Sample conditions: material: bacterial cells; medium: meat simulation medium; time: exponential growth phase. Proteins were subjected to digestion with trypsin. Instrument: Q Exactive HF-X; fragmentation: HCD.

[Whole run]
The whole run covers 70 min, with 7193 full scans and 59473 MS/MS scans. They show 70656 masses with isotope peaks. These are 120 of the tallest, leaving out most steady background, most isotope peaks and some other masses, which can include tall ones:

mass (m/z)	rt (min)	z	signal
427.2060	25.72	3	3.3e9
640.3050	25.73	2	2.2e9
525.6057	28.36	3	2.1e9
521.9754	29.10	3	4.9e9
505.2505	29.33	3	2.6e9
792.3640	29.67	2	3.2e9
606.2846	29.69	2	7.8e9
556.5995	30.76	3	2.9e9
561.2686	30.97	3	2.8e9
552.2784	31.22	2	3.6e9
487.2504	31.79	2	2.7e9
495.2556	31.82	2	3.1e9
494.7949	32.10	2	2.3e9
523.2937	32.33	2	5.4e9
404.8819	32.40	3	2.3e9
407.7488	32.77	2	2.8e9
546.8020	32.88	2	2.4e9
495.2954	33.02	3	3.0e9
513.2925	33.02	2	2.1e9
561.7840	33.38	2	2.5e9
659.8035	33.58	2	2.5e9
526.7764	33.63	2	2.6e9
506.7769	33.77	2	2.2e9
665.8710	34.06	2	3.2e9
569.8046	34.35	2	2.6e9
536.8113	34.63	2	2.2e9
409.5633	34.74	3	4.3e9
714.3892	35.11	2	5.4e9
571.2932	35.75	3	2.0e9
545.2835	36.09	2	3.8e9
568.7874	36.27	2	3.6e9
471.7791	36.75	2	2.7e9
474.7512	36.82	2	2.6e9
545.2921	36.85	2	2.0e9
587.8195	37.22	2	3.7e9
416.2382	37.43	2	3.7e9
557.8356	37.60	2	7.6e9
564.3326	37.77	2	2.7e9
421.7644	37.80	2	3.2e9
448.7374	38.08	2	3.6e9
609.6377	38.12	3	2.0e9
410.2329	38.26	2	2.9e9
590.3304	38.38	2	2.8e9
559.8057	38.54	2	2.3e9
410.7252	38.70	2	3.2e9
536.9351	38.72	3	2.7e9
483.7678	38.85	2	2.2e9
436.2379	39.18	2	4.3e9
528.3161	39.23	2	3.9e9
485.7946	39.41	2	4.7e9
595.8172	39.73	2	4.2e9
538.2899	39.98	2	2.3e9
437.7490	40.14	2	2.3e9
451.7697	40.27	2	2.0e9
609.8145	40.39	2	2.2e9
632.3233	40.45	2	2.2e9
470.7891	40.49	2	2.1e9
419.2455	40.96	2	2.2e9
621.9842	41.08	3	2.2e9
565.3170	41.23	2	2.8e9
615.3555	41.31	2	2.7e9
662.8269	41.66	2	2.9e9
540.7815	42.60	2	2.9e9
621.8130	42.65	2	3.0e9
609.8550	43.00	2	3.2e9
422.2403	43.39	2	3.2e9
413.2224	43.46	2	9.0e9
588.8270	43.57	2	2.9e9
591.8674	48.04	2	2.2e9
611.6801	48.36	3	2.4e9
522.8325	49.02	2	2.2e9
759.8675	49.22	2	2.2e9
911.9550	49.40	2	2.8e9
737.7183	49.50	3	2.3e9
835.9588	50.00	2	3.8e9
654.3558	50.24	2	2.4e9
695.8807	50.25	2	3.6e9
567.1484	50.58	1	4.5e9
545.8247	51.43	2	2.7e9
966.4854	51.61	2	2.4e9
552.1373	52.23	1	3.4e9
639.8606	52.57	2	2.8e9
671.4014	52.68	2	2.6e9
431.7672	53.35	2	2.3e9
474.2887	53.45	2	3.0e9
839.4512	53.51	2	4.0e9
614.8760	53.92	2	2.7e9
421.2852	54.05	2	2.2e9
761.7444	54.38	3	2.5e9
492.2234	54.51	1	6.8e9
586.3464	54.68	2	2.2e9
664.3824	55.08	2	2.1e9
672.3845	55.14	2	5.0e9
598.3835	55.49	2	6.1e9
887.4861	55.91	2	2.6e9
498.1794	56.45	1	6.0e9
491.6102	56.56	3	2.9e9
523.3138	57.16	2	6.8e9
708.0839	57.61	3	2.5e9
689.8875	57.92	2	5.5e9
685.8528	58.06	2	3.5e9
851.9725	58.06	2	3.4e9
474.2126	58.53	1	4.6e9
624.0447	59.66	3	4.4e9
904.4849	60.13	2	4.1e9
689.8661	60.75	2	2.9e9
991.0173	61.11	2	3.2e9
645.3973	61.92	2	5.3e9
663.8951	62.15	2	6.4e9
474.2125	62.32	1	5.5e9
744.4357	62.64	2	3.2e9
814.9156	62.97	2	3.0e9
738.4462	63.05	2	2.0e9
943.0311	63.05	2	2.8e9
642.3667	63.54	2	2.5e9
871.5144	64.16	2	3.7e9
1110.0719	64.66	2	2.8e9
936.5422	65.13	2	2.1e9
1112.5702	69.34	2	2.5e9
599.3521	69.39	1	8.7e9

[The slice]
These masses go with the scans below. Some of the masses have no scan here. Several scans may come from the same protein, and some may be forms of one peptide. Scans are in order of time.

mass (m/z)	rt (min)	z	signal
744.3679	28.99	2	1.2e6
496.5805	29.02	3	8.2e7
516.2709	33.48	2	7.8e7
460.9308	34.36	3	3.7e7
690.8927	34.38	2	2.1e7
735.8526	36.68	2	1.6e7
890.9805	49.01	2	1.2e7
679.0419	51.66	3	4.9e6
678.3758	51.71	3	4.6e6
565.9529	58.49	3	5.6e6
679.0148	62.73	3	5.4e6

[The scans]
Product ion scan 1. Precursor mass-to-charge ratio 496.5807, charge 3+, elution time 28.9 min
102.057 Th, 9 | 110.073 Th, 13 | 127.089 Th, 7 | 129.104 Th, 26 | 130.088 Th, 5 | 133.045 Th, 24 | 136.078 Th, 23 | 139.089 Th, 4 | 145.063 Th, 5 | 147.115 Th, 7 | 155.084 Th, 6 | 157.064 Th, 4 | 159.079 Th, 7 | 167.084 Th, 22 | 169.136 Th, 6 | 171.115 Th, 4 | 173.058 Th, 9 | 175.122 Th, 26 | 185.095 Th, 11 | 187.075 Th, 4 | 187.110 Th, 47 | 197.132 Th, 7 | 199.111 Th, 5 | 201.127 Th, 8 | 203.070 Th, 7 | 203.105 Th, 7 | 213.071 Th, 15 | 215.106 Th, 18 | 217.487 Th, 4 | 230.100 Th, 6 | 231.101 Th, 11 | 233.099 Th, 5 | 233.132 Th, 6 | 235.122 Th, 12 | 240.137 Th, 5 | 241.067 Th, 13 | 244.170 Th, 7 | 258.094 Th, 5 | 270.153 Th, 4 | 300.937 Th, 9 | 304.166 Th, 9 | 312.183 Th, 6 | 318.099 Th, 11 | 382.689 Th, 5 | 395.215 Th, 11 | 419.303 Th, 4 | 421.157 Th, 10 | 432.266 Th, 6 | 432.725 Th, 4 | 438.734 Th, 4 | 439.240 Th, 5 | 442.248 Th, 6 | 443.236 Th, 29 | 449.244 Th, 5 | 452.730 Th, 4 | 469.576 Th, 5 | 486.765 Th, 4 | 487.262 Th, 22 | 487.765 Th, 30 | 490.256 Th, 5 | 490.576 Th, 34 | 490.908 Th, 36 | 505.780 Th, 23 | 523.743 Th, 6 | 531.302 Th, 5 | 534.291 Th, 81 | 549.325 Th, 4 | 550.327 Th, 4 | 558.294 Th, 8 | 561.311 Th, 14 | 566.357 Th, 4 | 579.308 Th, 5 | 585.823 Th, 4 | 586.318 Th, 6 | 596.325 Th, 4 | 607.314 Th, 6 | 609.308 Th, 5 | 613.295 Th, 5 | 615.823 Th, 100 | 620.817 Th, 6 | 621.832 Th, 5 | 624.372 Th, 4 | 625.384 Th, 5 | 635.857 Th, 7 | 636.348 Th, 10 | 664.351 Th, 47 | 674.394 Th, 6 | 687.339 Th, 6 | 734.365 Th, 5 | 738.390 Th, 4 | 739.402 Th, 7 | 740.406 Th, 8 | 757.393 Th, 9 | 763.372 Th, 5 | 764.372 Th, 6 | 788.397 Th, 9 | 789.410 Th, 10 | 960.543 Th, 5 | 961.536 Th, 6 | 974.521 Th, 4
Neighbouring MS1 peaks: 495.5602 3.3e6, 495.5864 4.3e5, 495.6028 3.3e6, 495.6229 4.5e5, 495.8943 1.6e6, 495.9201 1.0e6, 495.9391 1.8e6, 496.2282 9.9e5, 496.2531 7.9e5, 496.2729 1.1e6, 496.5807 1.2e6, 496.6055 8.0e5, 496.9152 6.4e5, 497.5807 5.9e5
Matched peaks:
102.06: immonium E
133.05: a1
136.08: immonium Y
175.12: y1
230.10: a2
258.09: b2
421.16: b3
443.24: y11^3
490.58: precursor-H2O^3
490.91: precursor-NH3^3
505.78: y8^2
534.29: y9^2
607.31: y10-NH3^2
609.31: PRPEE internal
615.82: y10^2
664.35: y11^2
757.39: y6
Peptide: C[+57.0215]PYGPRPEEQVR (0.99)
From: Glutamate racemase (murI, A0A2R8A1S9)

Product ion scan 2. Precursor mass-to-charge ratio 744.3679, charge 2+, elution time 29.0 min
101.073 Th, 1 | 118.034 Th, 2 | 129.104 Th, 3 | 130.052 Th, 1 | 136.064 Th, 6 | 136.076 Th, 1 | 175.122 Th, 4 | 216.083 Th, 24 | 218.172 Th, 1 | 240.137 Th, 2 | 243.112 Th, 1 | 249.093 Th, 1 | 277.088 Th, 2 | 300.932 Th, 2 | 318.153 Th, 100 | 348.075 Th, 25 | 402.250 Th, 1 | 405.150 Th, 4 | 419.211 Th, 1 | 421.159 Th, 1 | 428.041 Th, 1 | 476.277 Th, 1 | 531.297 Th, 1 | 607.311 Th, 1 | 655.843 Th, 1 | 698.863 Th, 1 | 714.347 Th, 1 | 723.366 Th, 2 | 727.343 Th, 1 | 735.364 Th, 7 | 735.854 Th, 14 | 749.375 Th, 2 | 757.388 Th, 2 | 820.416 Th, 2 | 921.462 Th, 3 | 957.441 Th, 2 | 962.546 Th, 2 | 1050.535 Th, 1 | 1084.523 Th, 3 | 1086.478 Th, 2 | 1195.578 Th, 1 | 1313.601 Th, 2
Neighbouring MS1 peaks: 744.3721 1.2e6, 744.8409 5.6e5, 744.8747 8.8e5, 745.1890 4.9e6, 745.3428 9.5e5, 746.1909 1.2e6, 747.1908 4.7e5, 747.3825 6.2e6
Same neutral mass as scan 1, at another charge and at about the same time. The peaks in common include that scan's b3, y1 and y6.
Matched peaks:
101.07: immonium Q
136.08: immonium Y
175.12: y1
402.25: y3
421.16: b3
531.30: y4
607.31: y10-NH3^2
655.84: y11-NH3^2
735.36: precursor-H2O^2
735.85: precursor-NH3^2
757.39: y6
957.44: b8
1050.54: y9-NH3
1086.48: b9
1313.60: b11
Peptide: C[+57.0215]PYGPRPEEQVR (0.90)
From: Glutamate racemase (murI, A0A2R8A1S9)
Apparently also in the isolation window: M[+15.9949]EQYTASGETVEK, charge 2, m/z 744.84; its peaks: b2 277.09, b3 405.15, y4 476.28, y7 749.38, y8 820.42, y9 921.46, y10 1084.52

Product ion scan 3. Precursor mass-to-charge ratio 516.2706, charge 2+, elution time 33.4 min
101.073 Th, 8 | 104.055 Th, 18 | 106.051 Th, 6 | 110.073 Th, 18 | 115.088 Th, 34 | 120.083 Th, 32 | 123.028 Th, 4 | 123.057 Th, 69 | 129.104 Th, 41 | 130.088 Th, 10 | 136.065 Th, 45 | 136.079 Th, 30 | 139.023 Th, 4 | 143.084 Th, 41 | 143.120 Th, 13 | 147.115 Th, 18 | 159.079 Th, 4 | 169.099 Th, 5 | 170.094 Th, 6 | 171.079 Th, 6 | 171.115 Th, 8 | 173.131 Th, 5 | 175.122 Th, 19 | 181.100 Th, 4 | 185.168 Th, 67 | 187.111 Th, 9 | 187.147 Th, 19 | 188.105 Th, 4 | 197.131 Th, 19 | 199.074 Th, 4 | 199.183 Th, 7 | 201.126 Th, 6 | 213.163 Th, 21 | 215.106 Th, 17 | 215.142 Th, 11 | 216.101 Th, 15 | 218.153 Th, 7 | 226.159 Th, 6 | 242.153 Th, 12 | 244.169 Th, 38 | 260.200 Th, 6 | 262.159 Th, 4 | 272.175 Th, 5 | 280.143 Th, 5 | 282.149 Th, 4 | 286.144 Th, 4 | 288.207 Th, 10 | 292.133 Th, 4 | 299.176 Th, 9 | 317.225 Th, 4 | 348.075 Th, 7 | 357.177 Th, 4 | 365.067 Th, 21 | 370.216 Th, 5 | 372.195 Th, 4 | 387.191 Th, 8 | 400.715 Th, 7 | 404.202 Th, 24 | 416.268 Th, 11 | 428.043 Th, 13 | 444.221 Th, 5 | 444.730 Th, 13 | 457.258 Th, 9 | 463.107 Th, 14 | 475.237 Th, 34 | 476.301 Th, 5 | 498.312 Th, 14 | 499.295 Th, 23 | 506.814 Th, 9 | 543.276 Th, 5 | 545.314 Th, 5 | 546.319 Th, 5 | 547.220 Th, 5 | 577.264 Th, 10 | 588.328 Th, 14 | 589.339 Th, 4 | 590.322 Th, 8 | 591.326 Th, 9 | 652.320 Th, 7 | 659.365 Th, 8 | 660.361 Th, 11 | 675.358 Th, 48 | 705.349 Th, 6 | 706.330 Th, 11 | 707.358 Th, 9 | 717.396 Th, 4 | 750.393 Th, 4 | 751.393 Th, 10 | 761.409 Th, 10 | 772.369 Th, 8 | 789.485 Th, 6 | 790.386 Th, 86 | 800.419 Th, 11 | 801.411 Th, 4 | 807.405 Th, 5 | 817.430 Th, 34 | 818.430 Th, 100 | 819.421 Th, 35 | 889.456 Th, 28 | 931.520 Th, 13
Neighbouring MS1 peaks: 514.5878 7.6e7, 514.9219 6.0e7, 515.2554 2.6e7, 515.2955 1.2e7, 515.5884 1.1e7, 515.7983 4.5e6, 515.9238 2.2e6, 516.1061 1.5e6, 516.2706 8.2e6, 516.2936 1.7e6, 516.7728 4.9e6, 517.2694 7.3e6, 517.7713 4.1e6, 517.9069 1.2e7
Matched peaks:
115.09: a2
129.10: y1-H2O
130.09: y1-NH3
143.08: b2
147.12: y1
226.16: y2-H2O
242.15: b3
244.17: y2
286.14: AVD internal
357.18: b4
387.19: DSLA internal
404.20: y3
475.24: y4
588.33: y5
675.36: y6
772.37: y7-H2O
790.39: y7
889.46: y8
Peptide: AAVDSLAC[+57.0215]PK (0.99)
From: Glutamate racemase (murI, A0A2R8A1S9)

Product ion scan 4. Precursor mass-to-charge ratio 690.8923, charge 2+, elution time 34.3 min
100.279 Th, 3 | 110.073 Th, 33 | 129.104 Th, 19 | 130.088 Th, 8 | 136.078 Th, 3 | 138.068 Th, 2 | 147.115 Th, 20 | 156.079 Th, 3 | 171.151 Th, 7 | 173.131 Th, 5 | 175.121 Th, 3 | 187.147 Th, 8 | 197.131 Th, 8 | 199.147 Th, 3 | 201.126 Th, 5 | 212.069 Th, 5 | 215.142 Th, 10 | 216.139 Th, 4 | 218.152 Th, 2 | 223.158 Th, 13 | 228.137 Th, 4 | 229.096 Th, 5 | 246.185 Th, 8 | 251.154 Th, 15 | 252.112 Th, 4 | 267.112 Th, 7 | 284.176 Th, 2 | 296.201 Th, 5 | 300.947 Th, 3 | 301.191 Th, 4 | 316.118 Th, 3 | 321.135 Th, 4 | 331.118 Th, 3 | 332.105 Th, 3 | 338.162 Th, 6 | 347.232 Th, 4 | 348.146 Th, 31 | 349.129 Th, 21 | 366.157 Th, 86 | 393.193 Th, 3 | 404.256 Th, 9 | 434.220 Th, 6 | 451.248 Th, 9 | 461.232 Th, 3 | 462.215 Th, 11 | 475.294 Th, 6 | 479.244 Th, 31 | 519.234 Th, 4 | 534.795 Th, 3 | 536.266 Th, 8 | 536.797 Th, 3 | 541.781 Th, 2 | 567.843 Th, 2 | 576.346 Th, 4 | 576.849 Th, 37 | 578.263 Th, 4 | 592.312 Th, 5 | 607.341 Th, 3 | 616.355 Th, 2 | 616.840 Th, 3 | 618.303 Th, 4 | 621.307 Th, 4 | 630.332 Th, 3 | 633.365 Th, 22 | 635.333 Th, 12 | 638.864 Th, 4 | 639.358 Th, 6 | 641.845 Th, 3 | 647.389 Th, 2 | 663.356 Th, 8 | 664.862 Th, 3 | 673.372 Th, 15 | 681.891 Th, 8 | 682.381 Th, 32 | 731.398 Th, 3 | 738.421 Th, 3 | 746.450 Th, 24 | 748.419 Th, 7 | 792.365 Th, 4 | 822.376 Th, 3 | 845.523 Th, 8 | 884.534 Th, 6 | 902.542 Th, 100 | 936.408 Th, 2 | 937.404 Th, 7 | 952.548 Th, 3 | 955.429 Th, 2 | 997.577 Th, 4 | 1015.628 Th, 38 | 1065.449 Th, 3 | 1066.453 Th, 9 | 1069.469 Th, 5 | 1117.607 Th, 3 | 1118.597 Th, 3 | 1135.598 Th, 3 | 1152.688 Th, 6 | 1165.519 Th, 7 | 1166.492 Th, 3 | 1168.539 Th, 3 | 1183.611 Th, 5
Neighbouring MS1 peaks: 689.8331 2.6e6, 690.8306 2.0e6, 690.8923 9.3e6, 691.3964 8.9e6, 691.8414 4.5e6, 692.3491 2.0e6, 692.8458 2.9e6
Matched peaks:
110.07: immonium H
129.10: y1-H2O
130.09: y1-NH3
147.12: y1
173.13: TV-CO internal
201.13: TV internal
212.07: b2-NH3
223.16: HI-CO internal
229.10: b2
246.19: y2
251.15: HI internal
252.11: NH internal
338.16: a3
347.23: y3
348.15: b3-H2O
349.13: b3-NH3
366.16: b3
404.26: y4
451.25: a4
461.23: b4-H2O
462.22: b4-NH3
475.29: y5
479.24: b4
519.23: b5-NH3
536.27: b5
567.84: y12-H2O^2
576.35: y6
576.85: y12^2
607.34: a6
618.30: b6-NH3
633.37: y7
635.33: b6
681.89: precursor-H2O^2
682.38: precursor-NH3^2
731.40: b7-NH3
746.45: y8
748.42: b7
845.52: y9
884.53: y10-H2O
902.54: y10
1015.63: y11
1135.60: b12
1152.69: y12
Peptide: NNHIGVIGTAGTVK (0.99)
From: Glutamate racemase (murI, A0A2R8A1S9)
Apparently also in the isolation window: ITVNYYDETHK, charge 2, m/z 691.84; its peaks: b2 215.14, y2 284.18, y6 792.37, y7 955.43, y8 1069.47, y9 1168.54

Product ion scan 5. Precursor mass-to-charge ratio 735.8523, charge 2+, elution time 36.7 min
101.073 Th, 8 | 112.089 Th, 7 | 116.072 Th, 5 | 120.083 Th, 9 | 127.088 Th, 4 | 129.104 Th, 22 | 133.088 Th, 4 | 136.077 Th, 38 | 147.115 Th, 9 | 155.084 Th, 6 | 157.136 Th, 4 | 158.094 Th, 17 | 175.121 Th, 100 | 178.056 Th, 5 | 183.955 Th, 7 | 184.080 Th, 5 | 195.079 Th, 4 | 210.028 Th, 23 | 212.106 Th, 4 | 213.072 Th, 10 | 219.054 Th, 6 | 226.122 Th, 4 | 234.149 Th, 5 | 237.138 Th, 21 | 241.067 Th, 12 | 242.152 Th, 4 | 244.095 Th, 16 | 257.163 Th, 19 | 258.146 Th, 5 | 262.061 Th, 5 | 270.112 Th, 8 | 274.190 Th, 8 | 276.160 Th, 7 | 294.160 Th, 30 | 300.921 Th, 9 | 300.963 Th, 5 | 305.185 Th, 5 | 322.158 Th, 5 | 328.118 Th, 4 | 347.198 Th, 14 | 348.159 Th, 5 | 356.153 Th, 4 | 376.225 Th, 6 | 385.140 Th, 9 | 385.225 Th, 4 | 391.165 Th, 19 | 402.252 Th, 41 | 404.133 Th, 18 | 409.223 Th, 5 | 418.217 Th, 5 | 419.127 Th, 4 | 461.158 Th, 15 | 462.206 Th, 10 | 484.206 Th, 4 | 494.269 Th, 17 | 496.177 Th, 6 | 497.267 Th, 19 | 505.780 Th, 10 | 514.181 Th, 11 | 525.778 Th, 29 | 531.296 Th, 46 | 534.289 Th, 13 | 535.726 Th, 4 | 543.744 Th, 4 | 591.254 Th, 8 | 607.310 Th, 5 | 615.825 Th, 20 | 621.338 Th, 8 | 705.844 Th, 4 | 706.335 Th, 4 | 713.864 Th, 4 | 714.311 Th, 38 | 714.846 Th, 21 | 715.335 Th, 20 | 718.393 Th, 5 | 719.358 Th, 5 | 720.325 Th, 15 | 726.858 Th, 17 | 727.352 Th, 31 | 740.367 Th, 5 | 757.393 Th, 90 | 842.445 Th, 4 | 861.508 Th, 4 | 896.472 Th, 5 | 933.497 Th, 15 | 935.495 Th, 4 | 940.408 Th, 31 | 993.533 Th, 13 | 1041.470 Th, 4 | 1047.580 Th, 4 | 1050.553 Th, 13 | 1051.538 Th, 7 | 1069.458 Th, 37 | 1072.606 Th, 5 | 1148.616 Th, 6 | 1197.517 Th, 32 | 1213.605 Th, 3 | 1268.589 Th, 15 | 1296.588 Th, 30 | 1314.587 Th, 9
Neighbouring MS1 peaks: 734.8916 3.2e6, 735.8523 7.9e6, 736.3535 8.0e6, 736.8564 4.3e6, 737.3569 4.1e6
Compared with scan 1, this peptide measures about 17.03 Da lighter. The peaks in common include scan 1's y1, y6, y8^2, y9^2 and y10^2. Moved by the same mass: that scan's b2 to 241.07, b3 to 404.13.
Matched peaks:
101.07: immonium Q
112.09: immonium R-NH3
127.09: GP-CO internal
136.08: immonium Y
155.08: GP internal
158.09: y1-NH3
175.12: y1
213.07: a2
241.07: b2
257.16: y2-NH3
274.19: y2
385.23: y3-NH3
402.25: y3
404.13: b3
461.16: b4
497.27: y8-NH3^2
505.78: y8^2
525.78: y9-NH3^2
531.30: y4
534.29: y9^2
607.31: y10-NH3^2
615.83: y10^2
714.31: b6
740.37: y6-NH3
757.39: y6
896.47: y7-NH3
940.41: b8
993.53: y8-NH3
1050.55: y9-NH3
1069.46: b9
1197.52: b10
1213.61: y10-NH3
1268.59: a11
1296.59: b11
Peptide: C[+39.9949]PYGPRPEEQVR (0.75)
From: Glutamate racemase (murI, A0A2R8A1S9), if the peptide is right

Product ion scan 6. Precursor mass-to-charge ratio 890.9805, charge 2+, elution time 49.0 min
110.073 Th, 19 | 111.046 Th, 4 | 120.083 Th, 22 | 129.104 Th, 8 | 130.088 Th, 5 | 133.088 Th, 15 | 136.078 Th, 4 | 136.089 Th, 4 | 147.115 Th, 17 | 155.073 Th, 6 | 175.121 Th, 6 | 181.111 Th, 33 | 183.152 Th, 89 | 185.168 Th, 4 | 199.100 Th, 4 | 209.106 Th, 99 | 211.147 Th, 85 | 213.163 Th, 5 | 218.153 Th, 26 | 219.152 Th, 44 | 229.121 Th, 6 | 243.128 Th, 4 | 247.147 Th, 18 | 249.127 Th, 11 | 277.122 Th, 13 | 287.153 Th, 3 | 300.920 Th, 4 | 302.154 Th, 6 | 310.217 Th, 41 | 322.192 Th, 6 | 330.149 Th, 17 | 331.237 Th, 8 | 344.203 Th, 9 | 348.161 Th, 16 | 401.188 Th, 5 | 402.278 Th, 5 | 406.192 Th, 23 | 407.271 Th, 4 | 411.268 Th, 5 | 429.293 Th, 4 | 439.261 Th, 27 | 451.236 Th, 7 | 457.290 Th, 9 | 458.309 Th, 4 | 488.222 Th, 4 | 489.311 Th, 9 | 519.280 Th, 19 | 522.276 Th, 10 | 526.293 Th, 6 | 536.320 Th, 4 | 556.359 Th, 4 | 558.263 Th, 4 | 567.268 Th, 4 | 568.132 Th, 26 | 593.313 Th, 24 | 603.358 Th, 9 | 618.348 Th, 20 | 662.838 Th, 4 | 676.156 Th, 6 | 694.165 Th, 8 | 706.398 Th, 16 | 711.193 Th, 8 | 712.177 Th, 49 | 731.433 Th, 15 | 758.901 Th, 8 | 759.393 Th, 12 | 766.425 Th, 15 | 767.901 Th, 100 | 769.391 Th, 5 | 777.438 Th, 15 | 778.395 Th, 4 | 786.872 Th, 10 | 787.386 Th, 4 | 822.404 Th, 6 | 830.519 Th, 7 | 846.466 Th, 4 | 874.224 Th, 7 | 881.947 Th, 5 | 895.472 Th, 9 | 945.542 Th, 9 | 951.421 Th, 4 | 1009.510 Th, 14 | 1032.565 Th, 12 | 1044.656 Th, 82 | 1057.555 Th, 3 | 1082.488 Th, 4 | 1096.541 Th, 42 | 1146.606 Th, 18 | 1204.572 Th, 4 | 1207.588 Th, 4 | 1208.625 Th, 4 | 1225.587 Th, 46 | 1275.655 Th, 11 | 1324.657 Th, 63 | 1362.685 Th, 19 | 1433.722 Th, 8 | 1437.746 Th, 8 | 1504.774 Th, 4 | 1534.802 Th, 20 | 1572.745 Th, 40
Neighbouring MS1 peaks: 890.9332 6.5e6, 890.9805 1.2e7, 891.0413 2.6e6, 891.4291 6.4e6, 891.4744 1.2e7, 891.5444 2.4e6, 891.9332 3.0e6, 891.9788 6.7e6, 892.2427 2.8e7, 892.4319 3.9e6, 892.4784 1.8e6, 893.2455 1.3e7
Matched peaks:
120.08: immonium F
129.10: y1-H2O
130.09: y1-NH3
136.08: immonium Y
147.12: y1
218.15: y2
219.15: a2
247.15: b2
310.22: VPI internal
331.24: y3
344.20: b3
402.28: y4
429.29: a4
439.26: PIVE internal
457.29: b4
489.31: y5
526.29: PIVES internal
556.36: b5
603.36: y6
662.84: y12^2
758.90: y14-H2O^2
759.39: y14-NH3^2
766.43: y7
767.90: y14^2
895.47: y8
1009.51: y9
1096.54: y10
1207.59: y11-H2O
1225.59: y11
1324.66: y12
1437.75: y13
1534.80: y14
Peptide: FVPIVESNEYNSAIAK (0.90)
From: Glutamate racemase (murI, A0A2R8A1S9)
Apparently also in the isolation window: EFAASENSDVIVIC[+57.0215]AR, charge 2, m/z 890.94; its peaks: y1 175.12, b2 277.12, b3 348.16, y3 406.19, y4 519.28, y5 618.35, y6 731.43, y9 1032.57, y10 1146.61, y11 1275.66, y12 1362.69, y13 1433.72, y14 1504.77

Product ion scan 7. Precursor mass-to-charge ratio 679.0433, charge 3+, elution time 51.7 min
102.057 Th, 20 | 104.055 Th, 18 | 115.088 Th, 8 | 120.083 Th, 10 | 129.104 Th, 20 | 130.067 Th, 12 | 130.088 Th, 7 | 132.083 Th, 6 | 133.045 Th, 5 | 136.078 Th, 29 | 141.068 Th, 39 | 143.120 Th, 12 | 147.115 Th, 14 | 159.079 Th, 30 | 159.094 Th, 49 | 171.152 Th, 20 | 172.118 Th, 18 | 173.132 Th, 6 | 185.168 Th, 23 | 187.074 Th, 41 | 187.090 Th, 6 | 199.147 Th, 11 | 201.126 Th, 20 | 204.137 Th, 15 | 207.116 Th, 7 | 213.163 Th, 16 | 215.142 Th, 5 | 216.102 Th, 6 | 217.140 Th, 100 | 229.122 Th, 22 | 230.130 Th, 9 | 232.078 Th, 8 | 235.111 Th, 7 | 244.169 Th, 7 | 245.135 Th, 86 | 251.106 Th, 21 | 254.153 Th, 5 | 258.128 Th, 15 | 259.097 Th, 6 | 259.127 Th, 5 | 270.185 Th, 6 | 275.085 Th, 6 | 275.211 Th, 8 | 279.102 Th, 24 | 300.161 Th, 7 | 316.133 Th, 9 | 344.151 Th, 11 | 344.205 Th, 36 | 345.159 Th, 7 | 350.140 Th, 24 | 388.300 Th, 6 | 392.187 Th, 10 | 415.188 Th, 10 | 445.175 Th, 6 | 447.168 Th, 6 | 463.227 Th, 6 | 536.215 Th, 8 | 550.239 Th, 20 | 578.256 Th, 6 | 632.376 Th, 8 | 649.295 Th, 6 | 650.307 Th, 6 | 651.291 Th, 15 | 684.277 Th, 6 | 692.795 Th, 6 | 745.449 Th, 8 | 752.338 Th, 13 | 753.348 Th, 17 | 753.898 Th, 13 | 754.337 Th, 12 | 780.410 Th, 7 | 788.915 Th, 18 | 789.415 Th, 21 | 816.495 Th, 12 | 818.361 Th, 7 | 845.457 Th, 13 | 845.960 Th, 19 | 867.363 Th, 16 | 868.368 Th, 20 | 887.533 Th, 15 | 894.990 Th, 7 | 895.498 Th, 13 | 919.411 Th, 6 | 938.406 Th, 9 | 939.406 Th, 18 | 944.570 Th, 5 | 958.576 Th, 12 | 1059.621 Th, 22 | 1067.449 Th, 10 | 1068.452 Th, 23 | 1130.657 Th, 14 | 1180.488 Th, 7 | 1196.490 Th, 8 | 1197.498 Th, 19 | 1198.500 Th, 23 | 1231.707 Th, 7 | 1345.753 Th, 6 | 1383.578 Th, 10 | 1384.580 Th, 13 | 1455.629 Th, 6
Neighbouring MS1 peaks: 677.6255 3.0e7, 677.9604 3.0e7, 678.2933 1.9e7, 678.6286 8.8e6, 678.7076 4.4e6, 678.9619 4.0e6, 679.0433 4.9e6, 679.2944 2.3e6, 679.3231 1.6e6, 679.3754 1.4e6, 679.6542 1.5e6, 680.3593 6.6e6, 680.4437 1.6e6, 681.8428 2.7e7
Matched peaks:
102.06: immonium E
104.06: immonium M
129.10: y1-H2O
130.09: y1-NH3
133.05: immonium C(cam)
147.12: y1
217.14: a2
245.14: b2
275.21: y2
344.21: b3
388.30: y3
632.38: y5
745.45: y6
788.92: y15^2
789.42: y15^2 M+1
816.50: y7
845.46: y16^2
845.96: y16^2 M+1
887.53: y8
894.99: y17^2
895.50: y17^2 M+1
958.58: y9
1059.62: y10
1130.66: y11
1231.71: y12
1345.75: y13
Peptide: MLVIAC[+57.0215]NTATAAALEDIKK at M+2 (0.99)
From: Glutamate racemase (murI, A0A2R8A1S9)

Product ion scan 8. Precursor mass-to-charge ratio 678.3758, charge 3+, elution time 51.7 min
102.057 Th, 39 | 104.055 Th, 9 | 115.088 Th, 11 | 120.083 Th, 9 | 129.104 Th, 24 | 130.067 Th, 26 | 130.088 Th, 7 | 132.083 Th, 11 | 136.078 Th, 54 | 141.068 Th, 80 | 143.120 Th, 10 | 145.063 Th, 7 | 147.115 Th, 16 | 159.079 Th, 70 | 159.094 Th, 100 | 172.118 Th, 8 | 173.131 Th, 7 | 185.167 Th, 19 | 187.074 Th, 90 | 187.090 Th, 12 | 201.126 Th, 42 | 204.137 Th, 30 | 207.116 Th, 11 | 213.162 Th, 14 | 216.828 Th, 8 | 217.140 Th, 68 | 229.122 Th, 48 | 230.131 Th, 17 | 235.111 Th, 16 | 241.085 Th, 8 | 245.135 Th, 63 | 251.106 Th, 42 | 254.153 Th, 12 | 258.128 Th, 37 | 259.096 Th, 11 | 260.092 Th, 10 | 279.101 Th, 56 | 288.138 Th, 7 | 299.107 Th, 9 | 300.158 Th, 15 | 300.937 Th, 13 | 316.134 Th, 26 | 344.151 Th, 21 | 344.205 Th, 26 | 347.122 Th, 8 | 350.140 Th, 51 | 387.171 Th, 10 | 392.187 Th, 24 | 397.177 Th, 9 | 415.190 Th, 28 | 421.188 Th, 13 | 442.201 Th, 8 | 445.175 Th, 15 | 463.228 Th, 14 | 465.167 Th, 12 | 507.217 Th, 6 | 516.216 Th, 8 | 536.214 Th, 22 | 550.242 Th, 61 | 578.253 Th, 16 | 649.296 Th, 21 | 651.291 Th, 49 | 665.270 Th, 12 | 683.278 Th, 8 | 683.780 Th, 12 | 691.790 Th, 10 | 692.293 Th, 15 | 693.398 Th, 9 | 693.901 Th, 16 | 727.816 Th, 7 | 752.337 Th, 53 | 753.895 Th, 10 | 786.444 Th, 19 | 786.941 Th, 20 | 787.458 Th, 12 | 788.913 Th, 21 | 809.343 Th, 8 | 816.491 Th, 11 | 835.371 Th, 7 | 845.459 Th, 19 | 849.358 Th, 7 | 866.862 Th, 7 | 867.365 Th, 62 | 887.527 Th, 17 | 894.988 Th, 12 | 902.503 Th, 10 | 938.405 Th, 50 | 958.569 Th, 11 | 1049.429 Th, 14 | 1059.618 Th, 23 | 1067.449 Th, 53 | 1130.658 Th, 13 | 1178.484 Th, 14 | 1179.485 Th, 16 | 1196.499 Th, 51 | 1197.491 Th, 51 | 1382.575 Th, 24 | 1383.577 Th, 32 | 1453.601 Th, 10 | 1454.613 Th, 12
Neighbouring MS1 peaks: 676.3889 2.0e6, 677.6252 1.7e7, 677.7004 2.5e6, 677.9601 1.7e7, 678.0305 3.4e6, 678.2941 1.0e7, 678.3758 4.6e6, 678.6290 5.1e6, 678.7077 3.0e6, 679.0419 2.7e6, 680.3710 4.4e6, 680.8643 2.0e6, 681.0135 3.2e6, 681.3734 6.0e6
Matched peaks:
102.06: immonium E
104.06: immonium M
129.10: y1-H2O
130.09: y1-NH3
147.12: y1
217.14: a2
245.14: b2
344.21: b3
788.91: y15^2
816.49: y7
845.46: y16^2
887.53: y8
894.99: y17^2
958.57: y9
1059.62: y10
1130.66: y11
Peptide: MLVIAC[+57.0215]NTATAAALEDIKK (0.90)
From: Glutamate racemase (murI, A0A2R8A1S9)

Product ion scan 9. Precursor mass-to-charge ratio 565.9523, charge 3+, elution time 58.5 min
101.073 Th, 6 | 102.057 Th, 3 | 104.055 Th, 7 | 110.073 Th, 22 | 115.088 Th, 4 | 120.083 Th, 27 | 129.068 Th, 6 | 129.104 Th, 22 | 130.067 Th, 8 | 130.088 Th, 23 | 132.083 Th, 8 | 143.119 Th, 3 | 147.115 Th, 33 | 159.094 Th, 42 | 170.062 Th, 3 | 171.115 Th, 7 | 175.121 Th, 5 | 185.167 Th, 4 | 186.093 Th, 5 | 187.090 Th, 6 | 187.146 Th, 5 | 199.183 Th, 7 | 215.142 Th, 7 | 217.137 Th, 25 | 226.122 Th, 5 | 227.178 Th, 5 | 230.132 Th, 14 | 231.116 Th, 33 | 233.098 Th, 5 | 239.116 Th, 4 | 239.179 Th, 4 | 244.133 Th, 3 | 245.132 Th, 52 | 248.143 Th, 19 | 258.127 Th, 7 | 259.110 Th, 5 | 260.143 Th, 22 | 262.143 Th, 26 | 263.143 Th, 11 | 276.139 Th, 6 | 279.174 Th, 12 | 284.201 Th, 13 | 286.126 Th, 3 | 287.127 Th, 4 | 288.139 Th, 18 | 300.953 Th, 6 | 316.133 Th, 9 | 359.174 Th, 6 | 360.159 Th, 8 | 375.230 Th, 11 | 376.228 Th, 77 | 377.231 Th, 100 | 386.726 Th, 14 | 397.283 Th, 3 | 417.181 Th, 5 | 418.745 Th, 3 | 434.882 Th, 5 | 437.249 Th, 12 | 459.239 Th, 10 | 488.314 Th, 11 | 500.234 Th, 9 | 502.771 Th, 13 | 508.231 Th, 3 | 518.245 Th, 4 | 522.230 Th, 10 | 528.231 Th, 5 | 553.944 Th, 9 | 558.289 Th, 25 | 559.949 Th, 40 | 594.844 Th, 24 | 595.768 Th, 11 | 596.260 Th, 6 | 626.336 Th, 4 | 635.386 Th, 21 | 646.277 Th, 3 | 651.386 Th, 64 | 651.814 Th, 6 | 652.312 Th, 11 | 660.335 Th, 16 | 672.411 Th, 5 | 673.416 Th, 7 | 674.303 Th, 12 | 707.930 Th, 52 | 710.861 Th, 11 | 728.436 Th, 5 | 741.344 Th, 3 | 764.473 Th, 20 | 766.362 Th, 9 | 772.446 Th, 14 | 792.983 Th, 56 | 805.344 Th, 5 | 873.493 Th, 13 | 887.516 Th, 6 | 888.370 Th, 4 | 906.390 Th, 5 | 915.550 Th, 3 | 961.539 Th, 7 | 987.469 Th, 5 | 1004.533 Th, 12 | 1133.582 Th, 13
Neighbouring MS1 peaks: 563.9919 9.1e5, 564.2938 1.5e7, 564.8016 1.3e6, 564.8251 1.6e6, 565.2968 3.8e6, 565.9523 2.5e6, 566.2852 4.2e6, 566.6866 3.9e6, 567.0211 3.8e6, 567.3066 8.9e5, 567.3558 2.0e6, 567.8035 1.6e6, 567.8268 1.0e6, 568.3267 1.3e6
Matched peaks:
101.07: a1
102.06: immonium E
104.06: immonium M
110.07: immonium H
120.08: immonium F
129.10: y1-H2O
130.09: y1-NH3
147.12: y1
159.09: immonium W
244.13: y2-H2O
248.14: a2
258.13: b2-H2O
259.11: b2-NH3
262.14: y2
276.14: b2
359.17: b3-H2O
360.16: b3-NH3
375.23: y3
386.73: y6^2
417.18: TWE internal
437.25: y7^2
488.31: y4
502.77: y8^2
522.23: b8-H2O^2
558.29: y9-H2O^2
559.95: precursor-H2O^3
595.77: b9-H2O^2
596.26: b9-NH3^2
635.39: y5
652.31: b10-H2O^2
660.34: y10^2
674.30: b5-H2O
710.86: y11^2
766.36: b12-H2O^2
772.45: y6
805.34: b6-H2O
873.49: y7
906.39: b7-H2O
1004.53: y8
1133.58: y9
Peptide: QFTWEMTHFLLDK (0.99)
From: Glutamate racemase (murI, A0A2R8A1S9)

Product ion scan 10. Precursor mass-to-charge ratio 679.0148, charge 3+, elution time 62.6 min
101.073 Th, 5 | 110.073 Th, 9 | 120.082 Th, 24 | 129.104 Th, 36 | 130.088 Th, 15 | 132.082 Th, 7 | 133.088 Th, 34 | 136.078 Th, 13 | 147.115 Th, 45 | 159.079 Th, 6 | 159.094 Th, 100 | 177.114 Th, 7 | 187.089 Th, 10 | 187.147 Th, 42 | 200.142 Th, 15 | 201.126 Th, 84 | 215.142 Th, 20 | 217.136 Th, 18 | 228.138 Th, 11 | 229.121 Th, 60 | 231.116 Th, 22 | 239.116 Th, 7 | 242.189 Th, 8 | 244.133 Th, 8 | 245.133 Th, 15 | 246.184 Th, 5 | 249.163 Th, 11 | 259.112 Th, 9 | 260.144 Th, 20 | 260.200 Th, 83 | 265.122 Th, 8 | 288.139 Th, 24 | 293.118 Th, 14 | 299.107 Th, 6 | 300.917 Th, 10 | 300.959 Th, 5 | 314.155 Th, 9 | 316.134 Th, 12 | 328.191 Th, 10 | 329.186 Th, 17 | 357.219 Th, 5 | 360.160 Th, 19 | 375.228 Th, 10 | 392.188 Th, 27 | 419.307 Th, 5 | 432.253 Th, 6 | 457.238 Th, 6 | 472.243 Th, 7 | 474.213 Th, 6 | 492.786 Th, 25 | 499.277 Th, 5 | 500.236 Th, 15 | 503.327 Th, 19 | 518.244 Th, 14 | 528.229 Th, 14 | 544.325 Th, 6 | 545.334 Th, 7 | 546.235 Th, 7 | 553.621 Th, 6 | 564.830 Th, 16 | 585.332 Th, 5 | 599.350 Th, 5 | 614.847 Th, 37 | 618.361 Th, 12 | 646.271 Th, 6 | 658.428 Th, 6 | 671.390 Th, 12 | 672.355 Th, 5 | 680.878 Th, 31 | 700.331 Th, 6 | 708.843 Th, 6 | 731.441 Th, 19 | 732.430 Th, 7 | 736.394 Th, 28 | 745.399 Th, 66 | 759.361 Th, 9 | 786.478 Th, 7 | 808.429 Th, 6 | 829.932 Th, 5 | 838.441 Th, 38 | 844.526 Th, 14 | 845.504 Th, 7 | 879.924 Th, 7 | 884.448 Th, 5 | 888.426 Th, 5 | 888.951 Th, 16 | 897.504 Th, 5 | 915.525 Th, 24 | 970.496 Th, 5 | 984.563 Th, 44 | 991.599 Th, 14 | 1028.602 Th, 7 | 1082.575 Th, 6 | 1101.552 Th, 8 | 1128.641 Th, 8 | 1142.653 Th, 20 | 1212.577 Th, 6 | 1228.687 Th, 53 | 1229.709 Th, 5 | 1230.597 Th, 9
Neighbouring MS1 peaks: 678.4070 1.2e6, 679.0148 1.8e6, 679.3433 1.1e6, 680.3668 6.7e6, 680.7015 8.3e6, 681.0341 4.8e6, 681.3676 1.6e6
Matched peaks:
101.07: immonium Q
110.07: immonium H
120.08: immonium F
129.10: y1-H2O
130.09: y1-NH3
147.12: y1
159.09: immonium W
231.12: a2
242.19: y2-H2O
259.11: b2
260.20: y2
357.22: y3-H2O
360.16: b3
375.23: y3
499.28: THFL internal
503.33: y4
518.24: a4
528.23: b4-H2O
546.24: b4
564.83: y9^2
618.36: y5
680.88: y11^2
700.33: b11-H2O^2
731.44: y6
736.39: y12-H2O^2
745.40: y12^2
829.93: y13-NH3^2
838.44: y13^2
844.53: y7
888.43: b14^2
991.60: y8
1229.71: y10
Peptide: [-17.0265]-QFTWEMTHFLLDKDIK (0.99)
From: Glutamate racemase (murI, A0A2R8A1S9)

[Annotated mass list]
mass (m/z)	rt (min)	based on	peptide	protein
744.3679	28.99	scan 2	C[+57.0215]PYGPRPEEQVR	murI
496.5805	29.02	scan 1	C[+57.0215]PYGPRPEEQVR	murI
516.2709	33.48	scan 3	AAVDSLAC[+57.0215]PK	murI
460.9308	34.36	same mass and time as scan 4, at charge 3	NNHIGVIGTAGTVK	murI
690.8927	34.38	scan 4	NNHIGVIGTAGTVK	murI
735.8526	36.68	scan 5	C[+39.9949]PYGPRPEEQVR (uncertain)	murI, if the peptide is right
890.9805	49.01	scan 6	FVPIVESNEYNSAIAK	murI
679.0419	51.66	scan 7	MLVIAC[+57.0215]NTATAAALEDIKK at M+2	murI
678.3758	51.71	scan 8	MLVIAC[+57.0215]NTATAAALEDIKK	murI
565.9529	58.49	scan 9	QFTWEMTHFLLDK	murI
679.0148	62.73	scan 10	[-17.0265]-QFTWEMTHFLLDKDIK	murI

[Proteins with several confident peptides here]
- Scans 1, 2, 3, 4, 6, 7, 8, 9 and 10: 7 peptides of Glutamate racemase (murI, A0A2R8A1S9). These scans cover residues 40-86, 109-122 and 137-162 of its 270 residues. Scan 5 may belong here too.